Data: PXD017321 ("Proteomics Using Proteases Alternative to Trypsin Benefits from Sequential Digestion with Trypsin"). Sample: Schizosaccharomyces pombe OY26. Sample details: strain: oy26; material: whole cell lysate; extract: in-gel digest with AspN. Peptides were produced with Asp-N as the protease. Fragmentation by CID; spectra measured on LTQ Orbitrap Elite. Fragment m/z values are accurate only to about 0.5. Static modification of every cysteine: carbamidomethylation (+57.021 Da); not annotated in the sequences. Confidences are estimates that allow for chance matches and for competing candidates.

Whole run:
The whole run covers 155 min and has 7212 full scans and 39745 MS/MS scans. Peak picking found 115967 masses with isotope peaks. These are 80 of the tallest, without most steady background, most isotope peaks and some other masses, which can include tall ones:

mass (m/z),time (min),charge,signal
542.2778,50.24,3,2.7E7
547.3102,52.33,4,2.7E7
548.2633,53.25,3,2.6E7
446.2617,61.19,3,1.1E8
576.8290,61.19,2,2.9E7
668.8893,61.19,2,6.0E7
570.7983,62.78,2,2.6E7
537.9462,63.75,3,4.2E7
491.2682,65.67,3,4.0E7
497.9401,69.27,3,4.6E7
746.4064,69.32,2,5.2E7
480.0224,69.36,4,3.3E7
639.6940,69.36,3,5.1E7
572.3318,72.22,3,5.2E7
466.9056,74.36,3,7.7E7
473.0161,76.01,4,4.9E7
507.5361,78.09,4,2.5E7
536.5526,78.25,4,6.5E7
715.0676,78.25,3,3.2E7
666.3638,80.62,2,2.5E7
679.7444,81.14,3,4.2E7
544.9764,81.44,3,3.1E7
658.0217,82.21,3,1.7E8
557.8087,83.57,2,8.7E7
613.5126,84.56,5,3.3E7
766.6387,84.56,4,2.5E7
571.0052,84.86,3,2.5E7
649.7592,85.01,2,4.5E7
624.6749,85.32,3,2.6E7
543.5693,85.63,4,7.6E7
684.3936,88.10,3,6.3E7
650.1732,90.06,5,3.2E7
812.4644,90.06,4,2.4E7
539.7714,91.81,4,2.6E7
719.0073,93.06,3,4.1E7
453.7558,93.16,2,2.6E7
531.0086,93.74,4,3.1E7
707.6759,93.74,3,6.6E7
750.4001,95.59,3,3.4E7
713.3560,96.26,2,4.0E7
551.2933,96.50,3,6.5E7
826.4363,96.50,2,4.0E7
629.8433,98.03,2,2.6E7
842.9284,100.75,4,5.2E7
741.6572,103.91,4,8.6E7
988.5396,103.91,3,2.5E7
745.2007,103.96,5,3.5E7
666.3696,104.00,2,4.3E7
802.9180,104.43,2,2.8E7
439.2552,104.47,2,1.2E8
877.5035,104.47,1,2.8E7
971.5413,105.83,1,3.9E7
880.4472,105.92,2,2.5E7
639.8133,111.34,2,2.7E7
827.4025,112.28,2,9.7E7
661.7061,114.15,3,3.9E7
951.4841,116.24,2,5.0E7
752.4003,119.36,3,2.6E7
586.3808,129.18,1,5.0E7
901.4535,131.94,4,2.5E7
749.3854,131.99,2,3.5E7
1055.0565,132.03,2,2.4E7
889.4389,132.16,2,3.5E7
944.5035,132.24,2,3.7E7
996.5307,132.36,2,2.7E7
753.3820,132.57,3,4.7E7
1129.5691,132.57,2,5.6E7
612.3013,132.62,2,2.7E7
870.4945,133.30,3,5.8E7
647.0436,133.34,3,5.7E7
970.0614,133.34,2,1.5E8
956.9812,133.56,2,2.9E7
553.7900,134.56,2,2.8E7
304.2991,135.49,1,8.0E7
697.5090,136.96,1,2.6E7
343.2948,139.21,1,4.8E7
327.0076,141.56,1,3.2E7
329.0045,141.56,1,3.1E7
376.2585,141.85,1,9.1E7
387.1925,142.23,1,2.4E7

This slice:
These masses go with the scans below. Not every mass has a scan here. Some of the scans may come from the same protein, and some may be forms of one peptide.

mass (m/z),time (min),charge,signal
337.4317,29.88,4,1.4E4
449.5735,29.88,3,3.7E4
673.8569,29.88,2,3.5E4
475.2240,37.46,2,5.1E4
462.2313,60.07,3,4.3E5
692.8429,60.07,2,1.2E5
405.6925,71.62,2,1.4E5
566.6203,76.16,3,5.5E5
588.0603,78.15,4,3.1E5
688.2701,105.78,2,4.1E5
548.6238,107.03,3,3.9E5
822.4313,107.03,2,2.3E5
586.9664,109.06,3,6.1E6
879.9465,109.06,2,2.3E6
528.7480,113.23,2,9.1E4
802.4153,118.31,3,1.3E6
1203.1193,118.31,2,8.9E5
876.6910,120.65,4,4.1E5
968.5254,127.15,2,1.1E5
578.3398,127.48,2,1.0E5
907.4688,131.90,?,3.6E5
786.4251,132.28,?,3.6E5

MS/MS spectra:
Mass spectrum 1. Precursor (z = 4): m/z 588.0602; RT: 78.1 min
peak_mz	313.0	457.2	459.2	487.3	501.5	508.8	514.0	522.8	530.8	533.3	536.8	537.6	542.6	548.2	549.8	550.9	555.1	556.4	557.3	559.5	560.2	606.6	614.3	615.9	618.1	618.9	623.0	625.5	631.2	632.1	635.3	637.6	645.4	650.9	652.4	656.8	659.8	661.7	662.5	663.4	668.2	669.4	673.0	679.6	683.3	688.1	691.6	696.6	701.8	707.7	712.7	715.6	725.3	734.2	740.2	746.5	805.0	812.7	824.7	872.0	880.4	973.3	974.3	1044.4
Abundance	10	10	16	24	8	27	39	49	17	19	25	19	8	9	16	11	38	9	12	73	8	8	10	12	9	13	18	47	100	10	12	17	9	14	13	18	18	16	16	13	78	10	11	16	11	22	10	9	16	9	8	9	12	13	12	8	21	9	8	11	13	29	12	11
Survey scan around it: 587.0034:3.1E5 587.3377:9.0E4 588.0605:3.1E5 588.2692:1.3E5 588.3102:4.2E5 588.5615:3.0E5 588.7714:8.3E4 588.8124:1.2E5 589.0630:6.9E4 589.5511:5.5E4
Putative peptide: DSKQPGESYIYRSIHSAGKLL
Confidence: 0.99
Ions assigned:
y17+++: 631.2
y11++: 623.0
y12++: 679.6
b4: 459.2
y7 or b7-NH3: 725.3
b5: 556.4
b12++: 712.7
y5: 501.5

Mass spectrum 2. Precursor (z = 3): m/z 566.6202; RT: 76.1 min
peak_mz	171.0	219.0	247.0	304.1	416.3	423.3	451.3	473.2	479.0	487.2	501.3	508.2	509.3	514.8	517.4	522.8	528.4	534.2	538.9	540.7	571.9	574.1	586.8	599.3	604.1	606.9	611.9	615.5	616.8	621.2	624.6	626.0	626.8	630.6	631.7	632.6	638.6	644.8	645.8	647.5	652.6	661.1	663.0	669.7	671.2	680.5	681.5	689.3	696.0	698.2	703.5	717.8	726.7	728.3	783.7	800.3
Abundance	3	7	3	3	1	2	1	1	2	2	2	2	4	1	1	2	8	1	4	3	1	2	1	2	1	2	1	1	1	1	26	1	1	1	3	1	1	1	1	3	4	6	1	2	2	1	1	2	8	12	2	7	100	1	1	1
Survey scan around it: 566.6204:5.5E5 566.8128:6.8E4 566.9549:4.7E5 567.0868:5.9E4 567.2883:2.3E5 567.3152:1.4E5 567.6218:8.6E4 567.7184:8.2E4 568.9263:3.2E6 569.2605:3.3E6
Putative peptide: DMGFTAFKFQQHKI
Confidence: 0.99
Ions assigned:
y12++: 726.7
y10++: 624.6
y11++: 698.2
a2: 219.0
b2: 247.0
b3: 304.1

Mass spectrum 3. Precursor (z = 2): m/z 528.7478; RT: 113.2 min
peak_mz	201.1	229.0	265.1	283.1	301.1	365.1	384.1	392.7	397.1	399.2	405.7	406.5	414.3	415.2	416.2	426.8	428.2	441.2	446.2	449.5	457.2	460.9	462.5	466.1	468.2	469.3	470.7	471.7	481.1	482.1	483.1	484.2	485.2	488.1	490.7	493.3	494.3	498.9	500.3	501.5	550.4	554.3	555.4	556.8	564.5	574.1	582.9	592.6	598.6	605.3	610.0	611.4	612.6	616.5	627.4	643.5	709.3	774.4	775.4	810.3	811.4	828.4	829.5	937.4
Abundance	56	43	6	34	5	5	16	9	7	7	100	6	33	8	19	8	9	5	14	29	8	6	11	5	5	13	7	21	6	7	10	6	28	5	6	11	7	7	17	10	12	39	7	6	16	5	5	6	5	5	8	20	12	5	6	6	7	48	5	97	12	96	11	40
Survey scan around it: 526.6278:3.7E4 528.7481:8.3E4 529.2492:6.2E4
Putative peptide: DIPDLGYYT
Confidence: 0.99
Ions assigned:
y7: 828.4
a2: 201.1
b7: 774.4
b2: 229.0
b8: 937.4
b5: 554.3
y2: 283.1
y4-H2O: 485.2
b6: 611.4
y3: 446.2
y7 M+1: 829.5
y3-H2O: 428.2
b5 M+1: 555.4
y2-H2O: 265.1
b7 M+1: 775.4
b4: 441.2

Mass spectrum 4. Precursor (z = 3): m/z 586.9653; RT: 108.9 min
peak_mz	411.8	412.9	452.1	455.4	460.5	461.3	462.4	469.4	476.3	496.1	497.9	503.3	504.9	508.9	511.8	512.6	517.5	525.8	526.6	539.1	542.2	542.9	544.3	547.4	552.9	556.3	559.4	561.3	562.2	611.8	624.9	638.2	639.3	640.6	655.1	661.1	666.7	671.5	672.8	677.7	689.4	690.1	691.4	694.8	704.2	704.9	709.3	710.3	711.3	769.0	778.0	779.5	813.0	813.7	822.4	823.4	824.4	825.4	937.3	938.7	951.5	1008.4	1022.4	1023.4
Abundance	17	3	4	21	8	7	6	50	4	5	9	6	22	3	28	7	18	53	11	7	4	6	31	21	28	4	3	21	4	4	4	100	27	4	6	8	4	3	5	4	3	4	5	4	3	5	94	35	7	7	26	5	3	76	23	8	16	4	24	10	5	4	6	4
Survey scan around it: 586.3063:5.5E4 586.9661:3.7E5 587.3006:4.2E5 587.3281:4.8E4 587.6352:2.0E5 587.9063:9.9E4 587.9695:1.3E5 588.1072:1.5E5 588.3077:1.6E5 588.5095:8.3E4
Putative peptide: DMHNLVNILAGKTFAD
Confidence: 0.99
Ions assigned:
y6: 638.2
y7: 709.3
b15++: 813.7
b9++ or y10++: 525.8
b8++: 469.4
y6 M+1: 639.3
b14++: 778.0
b8: 937.3
y8 or y15++: 822.4
y14+++: 504.9
b10++: 561.3
y8++: 411.8
b7: 824.4
b4: 497.9
b7 M+1: 825.4

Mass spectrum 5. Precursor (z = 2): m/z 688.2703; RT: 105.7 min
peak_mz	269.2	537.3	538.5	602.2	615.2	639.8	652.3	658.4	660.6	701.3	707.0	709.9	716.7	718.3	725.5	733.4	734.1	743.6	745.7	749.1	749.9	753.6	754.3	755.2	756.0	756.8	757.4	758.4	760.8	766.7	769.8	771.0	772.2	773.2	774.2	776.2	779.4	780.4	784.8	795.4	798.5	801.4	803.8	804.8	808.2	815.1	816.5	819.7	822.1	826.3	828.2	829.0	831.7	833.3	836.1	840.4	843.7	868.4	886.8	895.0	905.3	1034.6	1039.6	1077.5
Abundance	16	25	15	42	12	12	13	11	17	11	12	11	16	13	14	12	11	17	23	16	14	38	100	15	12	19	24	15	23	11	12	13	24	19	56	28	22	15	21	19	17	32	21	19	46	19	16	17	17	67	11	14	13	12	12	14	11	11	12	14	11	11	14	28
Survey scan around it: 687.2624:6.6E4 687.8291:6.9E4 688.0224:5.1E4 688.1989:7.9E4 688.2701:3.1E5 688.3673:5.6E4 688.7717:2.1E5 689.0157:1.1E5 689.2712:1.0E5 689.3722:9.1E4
Putative peptide: DTCLNAVMEYC
Confidence: 0.99
Ions assigned:
b7: 774.2
y4: 602.2
y6: 772.2
b8: 905.3
y5: 701.3

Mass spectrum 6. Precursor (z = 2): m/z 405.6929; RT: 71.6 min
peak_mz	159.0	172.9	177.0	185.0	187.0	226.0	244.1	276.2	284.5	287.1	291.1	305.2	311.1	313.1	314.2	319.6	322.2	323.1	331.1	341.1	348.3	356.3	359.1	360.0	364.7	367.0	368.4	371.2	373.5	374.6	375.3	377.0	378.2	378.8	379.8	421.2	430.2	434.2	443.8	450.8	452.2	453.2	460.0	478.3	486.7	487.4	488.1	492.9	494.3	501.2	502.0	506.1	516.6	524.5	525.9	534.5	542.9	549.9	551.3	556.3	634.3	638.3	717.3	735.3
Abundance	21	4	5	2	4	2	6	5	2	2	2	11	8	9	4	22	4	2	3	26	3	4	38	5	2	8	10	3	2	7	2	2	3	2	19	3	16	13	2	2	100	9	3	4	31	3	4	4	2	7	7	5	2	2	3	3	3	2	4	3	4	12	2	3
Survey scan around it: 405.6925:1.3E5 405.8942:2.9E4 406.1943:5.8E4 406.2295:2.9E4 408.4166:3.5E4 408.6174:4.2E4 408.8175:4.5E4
Putative peptide: DGWFKTG
Confidence: 0.99
Ions assigned:
y4: 452.2
b3: 359.1
b3-H2O: 341.1
y5++: 319.6
W immonium: 159.0
y4-H2O: 434.2
y5: 638.3
y3: 305.2
b6++: 368.4
y4 M+1: 453.2
b4: 506.1
y2: 177.0
b3 M+1: 360.0
b2: 172.9
b4-H2O: 488.1
b5: 634.3
a3: 331.1
b6: 735.3
b6-H2O: 717.3

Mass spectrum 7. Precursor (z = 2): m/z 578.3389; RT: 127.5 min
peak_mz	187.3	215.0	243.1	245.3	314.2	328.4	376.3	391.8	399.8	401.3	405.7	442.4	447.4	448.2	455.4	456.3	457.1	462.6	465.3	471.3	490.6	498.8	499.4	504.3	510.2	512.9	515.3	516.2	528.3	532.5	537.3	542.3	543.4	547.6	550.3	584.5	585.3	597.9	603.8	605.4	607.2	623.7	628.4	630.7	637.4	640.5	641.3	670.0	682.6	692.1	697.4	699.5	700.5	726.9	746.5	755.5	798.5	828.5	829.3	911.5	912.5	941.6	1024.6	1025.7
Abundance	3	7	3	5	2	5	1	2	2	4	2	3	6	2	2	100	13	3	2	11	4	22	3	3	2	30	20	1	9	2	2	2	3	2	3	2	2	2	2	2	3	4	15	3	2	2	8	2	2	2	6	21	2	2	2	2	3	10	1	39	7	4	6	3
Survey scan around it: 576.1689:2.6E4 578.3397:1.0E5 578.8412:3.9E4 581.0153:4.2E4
Putative peptide: DVLEALNRLL
Confidence: 0.99
Ions assigned:
b8++: 456.3
b8: 911.5
b9++: 512.9
y6: 699.5
y4: 515.3
y5: 628.4
y8++: 471.3
y7: 828.5
b5: 528.3
b6: 641.3
b2: 215.0
b8 M+1: 912.5
b9: 1024.6
y2: 245.3
y3: 401.3
y8: 941.6
b9 M+1: 1025.7
y6 M+1: 700.5
y7 M+1: 829.3
y4 M+1: 516.2

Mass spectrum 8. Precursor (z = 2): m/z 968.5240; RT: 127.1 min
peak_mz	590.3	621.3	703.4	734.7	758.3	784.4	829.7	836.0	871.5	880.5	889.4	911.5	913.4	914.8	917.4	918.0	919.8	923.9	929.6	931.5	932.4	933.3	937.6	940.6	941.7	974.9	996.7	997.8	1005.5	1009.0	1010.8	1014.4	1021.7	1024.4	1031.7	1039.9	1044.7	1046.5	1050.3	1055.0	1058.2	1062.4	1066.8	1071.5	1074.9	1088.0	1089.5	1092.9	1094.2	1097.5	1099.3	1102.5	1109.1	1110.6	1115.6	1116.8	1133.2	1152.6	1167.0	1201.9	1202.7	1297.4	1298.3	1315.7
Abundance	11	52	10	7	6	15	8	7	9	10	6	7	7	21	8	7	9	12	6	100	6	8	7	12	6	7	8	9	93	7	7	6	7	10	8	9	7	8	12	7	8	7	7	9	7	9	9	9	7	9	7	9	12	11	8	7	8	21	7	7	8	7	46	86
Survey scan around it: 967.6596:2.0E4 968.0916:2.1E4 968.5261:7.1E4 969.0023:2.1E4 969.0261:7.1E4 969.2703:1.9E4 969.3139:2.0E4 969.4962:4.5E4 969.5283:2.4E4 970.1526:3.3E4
Putative peptide: DLLSNKLFPSSIPLYASA
Confidence: 0.90
Ions assigned:
b8: 931.5
y10: 1005.5
b12: 1315.7
y6: 621.3
y11: 1152.6
b7: 784.4
b16++: 880.5
b11: 1202.7
b10: 1115.6
b10 M+1: 1116.8
b8 M+1: 932.4

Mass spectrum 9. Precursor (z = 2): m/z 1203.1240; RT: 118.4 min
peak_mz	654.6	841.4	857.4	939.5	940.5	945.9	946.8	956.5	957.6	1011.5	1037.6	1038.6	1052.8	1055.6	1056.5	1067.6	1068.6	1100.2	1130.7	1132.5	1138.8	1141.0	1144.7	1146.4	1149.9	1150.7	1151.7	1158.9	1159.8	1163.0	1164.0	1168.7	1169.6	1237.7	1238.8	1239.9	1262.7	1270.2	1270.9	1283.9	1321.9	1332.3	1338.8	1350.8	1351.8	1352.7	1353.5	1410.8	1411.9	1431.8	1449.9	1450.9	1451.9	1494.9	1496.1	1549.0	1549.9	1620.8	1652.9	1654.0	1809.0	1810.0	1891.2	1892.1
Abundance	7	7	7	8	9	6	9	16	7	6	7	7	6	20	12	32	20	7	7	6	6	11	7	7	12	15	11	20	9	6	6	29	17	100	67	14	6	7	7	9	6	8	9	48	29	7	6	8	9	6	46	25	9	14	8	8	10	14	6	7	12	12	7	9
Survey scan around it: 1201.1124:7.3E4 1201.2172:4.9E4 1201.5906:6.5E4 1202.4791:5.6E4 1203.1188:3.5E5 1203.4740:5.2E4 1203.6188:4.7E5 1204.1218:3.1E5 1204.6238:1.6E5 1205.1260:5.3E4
Putative peptide: DLGNDPSSAVVIGIRGTGVSFSSVA
Confidence: 0.90
Ions assigned:
y13: 1237.7
y13 M+1: 1238.8
y14: 1350.8
y15: 1449.9
y11: 1067.6
b12: 1168.7
y14 M+1: 1351.8
y15 M+1: 1450.9
b24++: 1158.9
b11: 1055.6
y11 M+1: 1068.6
b12 M+1: 1169.6
b10: 956.5
b12-H2O: 1150.7
b15: 1494.9
b11 M+1: 1056.5
b19: 1809.0
b19 M+1: 1810.0
b12-H2O M+1: 1151.7
y16 M+1: 1549.9
b14: 1338.8
y20 M+1: 1892.1
y16: 1549.0
b10-NH3: 939.5
b11-H2O: 1037.6
b17 M+1: 1654.0
y20: 1891.2
b10 M+1: 957.6
b9: 857.4
b14-NH3: 1321.9
b17: 1652.9
y15-H2O: 1431.8

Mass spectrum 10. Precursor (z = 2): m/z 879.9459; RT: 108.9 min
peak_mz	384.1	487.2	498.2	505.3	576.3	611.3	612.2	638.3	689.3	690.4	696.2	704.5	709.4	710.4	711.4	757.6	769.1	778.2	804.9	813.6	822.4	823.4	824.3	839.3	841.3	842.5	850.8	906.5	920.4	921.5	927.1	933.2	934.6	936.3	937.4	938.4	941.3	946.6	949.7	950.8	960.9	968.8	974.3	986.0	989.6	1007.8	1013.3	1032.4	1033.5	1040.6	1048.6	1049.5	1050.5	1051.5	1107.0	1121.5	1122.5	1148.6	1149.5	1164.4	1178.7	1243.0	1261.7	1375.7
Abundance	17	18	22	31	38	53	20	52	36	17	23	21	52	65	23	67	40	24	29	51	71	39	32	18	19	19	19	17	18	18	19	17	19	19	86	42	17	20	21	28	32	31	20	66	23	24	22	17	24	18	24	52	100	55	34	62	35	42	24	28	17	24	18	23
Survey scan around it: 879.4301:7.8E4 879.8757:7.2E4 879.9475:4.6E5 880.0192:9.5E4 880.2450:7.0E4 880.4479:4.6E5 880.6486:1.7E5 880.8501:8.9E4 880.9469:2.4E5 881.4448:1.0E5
Same neutral mass as scan 4, at another charge and at about the same time. Recurring here: that scan's b4, b8, y6 and y7.
Putative peptide: DMHNLVNILAGKTFAD
Confidence: 0.99
Ions assigned:
b9: 1050.5
b8: 937.4
y8: 822.4
b6: 710.4
b10: 1121.5
b9 M+1: 1051.5
b5: 611.3
y10: 1049.5
y6: 638.3
y7: 709.4
b15++ or y15-H2O++: 813.6
b8 M+1: 938.4
y11: 1148.6
y8 M+1: 823.4
b10 M+1: 1122.5
y11 M+1: 1149.5
b9-NH3: 1033.5
b6 M+1: 711.4
y13: 1375.7
b4: 498.2
b13++: 704.5
b5 M+1: 612.2
b8-NH3: 920.4
y12: 1261.7
b11: 1178.7
b9-H2O or y10-NH3: 1032.4
b3: 384.1

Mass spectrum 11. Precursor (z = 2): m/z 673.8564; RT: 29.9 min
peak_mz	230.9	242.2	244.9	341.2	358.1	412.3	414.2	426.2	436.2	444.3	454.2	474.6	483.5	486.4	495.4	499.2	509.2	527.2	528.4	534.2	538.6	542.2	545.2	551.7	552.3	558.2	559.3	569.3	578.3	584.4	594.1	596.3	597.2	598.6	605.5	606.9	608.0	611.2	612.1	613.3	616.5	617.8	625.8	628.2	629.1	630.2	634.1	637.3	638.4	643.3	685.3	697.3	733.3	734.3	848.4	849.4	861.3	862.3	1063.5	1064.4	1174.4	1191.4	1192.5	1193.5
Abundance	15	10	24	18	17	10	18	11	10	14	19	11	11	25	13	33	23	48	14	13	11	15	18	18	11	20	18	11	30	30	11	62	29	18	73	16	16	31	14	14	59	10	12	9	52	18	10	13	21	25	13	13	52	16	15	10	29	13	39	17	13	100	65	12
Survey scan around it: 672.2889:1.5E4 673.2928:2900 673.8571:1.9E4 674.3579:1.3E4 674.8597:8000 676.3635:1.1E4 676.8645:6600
Putative peptide: DEIQKAYSKKH
Confidence: 0.99
Ions assigned:
b10: 1191.4
b10 M+1: 1192.5
b10++: 596.3
y10++: 616.5
y6: 733.3
b9: 1063.5
y4: 499.2
y7: 861.3
b2: 244.9
y9++: 551.7
b9 M+1: 1064.4
b3: 358.1
y6 M+1: 734.3
b7: 848.4
y7 M+1: 862.3
b6: 685.3
y8++: 495.4
y3: 412.3
b7 M+1: 849.4

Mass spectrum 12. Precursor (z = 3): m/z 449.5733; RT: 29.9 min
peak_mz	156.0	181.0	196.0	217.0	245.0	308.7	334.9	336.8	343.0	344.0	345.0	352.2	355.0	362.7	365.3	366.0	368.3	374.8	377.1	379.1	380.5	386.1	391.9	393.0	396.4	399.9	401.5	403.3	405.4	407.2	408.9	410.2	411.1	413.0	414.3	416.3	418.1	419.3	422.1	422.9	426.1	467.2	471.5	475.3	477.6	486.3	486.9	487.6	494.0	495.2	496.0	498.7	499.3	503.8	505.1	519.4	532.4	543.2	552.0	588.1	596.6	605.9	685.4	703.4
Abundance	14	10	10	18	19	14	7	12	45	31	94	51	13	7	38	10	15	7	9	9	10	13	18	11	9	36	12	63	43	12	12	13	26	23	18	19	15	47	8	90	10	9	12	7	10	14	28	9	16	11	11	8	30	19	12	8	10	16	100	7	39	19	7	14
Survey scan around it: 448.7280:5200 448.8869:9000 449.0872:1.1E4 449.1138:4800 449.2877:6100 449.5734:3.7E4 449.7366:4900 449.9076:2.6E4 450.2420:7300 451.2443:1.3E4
Same neutral mass as scan 11, at another charge and at about the same time. The peaks in common include scan 11's b2, b6, b10++, y4 and y9++.
Putative peptide: DEIQKAYSKKH
Confidence: 0.99
Ions assigned:
y9++: 552.0
b6++: 343.0
b10++: 596.6
y4: 499.3
b2: 245.0
a2: 217.0
y1: 156.0
b4: 486.3
b9++: 532.4
b6: 685.4

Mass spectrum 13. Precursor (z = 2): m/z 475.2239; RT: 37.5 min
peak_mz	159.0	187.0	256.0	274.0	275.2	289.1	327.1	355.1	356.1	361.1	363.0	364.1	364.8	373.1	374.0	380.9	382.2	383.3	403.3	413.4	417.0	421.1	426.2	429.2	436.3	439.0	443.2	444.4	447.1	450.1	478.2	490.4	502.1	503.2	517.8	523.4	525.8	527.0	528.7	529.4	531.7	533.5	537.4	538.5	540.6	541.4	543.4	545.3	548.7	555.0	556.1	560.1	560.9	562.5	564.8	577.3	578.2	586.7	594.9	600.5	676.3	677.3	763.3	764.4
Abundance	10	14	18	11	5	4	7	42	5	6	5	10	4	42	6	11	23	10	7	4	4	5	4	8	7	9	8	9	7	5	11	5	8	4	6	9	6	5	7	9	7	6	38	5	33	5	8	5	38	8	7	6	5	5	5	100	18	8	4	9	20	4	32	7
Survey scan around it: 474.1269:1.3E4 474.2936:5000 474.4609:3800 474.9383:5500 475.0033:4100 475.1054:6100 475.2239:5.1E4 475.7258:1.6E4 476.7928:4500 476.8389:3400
Putative peptide: DASVVNCKG
Confidence: 0.99
Ions assigned:
y5: 577.3
b4-H2O: 355.1
b4: 373.1
y7: 763.3
y7++: 382.2
y6: 676.3
b3-H2O: 256.0
y5 M+1: 578.2
b2: 187.0
b3: 274.0
y4: 478.2
a2: 159.0
y3: 364.1
y7 M+1: 764.4
b4 M+1: 374.0
b4-H2O M+1: 356.1
y6 M+1: 677.3
y5++: 289.1

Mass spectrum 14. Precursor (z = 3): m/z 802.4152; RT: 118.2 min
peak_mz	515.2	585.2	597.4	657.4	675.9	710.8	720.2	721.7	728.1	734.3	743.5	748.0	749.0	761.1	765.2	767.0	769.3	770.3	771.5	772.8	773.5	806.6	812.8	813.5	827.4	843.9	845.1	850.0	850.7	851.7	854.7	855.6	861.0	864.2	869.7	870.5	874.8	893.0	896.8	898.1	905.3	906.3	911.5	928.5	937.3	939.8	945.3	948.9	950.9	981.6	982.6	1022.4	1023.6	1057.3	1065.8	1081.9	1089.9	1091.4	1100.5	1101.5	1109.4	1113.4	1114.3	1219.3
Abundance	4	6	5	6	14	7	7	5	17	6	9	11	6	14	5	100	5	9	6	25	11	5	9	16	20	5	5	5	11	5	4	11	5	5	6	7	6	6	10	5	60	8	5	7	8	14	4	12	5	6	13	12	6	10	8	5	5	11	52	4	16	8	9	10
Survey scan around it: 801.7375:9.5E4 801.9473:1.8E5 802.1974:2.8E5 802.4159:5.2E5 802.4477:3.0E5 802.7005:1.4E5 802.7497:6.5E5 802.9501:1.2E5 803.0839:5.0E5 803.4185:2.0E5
Putative peptide: DLGNDPSSAVVIGIRGTGVSFSSVA
Confidence: 0.90
Ions assigned:
b19++: 905.3
b23-H2O++ or b23-NH3++: 1100.5
b17++: 827.4
b23++: 1109.4
y14++: 675.9
b21++: 1022.4
b20++: 948.9
b18++: 855.6
b15++: 748.0
b22++: 1065.8
y10: 911.5
y6: 597.4
b8-NH3: 769.3
b5: 515.2

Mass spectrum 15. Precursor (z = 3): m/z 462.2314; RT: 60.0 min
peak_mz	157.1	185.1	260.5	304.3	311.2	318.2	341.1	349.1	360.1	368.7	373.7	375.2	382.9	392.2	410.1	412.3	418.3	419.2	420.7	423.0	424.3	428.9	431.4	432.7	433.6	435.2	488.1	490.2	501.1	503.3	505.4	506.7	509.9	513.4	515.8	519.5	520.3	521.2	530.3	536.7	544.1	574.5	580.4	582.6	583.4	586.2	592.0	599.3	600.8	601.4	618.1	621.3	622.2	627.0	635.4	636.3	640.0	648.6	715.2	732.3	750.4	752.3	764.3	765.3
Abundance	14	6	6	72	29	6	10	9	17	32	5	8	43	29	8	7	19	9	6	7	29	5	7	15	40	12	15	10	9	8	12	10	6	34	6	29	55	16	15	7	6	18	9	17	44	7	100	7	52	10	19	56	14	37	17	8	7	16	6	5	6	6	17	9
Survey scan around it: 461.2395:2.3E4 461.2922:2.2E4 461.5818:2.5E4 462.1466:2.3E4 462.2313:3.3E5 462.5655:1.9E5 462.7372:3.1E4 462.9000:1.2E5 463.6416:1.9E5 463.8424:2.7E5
Putative peptide: AIRFFETCRAN
Confidence: 0.99
Ions assigned:
y5: 621.3
y4: 520.3
y9++: 600.8
b6++: 382.9
b7++: 433.6
b10++: 627.0
b8++: 513.4
y5++: 311.2
b7-H2O++: 424.3
b10+++: 418.3
b6: 764.3
y3: 360.1
b5: 635.4
y4 M+1: 521.2
b4: 488.1
a2: 157.1
y5 M+1: 622.2
b3: 341.1
b6 M+1: 765.3
b5 M+1: 636.3
y4++: 260.5
y6: 750.4
b2: 185.1
b5++: 318.2
y6-H2O: 732.3

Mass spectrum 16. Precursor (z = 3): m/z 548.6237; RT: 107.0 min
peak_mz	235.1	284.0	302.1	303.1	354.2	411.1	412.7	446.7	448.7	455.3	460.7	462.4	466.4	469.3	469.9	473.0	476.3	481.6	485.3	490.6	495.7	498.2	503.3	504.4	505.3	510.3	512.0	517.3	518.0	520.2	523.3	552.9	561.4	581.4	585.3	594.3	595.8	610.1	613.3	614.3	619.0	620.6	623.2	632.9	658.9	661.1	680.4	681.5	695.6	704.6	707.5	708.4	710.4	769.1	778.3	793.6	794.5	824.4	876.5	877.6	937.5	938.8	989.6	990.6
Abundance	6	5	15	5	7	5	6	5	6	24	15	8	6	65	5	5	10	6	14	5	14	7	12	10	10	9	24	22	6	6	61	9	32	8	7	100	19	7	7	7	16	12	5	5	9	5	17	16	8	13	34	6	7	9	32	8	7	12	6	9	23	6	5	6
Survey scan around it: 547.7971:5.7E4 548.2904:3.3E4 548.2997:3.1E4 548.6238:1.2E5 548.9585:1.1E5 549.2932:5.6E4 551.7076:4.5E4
Relative to scan 4, this peptide measures about 115.02 Da lighter. Recurring here: that scan's b4, b7, b8, b8++, b10++ and b14++. Moved by the same mass, divided by the ion's charge: scan 4's y6 to 523.3 (y5 here), y7 to 594.3 (y6 here), y8++ to 354.2 (y7++ here).
Putative peptide: DMHNLVNILAGKTFA
Confidence: 0.99
Ions assigned:
y6: 594.3
b8++: 469.3
y5: 523.3
y7: 707.5
b10++: 561.4
b14++: 778.3
b8: 937.5
b13++: 704.6
b7: 824.4
b14-H2O++: 769.1
y14+++: 510.3
b4: 498.2
y7++: 354.2
b6: 710.4
y4: 466.4
b7++: 412.7
y7 M+1: 708.4

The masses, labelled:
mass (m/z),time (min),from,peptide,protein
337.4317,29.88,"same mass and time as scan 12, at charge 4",DEIQKAYSKKH,lcf2
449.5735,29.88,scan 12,DEIQKAYSKKH,lcf2
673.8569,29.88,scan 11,DEIQKAYSKKH,lcf2
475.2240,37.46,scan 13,DASVVNCKG,lcf2
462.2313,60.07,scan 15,AIRFFETCRAN,pfk1
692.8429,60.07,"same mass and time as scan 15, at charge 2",AIRFFETCRAN,pfk1
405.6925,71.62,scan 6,DGWFKTG,lcf2
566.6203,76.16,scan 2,DMGFTAFKFQQHKI,pfk1
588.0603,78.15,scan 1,DSKQPGESYIYRSIHSAGKLL,lcf2
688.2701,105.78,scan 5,DTCLNAVMEYC,pfk1
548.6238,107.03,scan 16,DMHNLVNILAGKTFA,pfk1
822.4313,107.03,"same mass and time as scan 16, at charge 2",DMHNLVNILAGKTFA,pfk1
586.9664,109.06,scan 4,DMHNLVNILAGKTFAD,pfk1
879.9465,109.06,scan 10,DMHNLVNILAGKTFAD,pfk1
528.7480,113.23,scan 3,DIPDLGYYT,lcf2
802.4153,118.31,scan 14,DLGNDPSSAVVIGIRGTGVSFSSVA,pfk1
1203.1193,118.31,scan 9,DLGNDPSSAVVIGIRGTGVSFSSVA,pfk1
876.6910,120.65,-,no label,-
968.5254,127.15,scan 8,DLLSNKLFPSSIPLYASA,mdn1
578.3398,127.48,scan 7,DVLEALNRLL,mdn1
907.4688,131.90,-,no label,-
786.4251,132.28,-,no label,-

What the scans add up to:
- Scans 1, 3, 6, 11, 12 and 13: 5 peptides of Long-chain-fatty-acid--CoA ligase 2 (lcf2, Q9P7D7). These scans cover residues 13-33, 326-334, 476-484, 518-524 and 679-689 of its 689 residues.
- Scans 2, 4, 5, 9, 10, 14, 15 and 16: 6 peptides of ATP-dependent 6-phosphofructokinase (pfk1, O42938). These scans cover residues 661-674, 727-737, 871-906 and 927-942 of its 942 residues.
- Scans 7 and 8: 2 peptides of Midasin (mdn1, O94248). These scans cover residues 976-985 and 3690-3707 of its 4717 residues.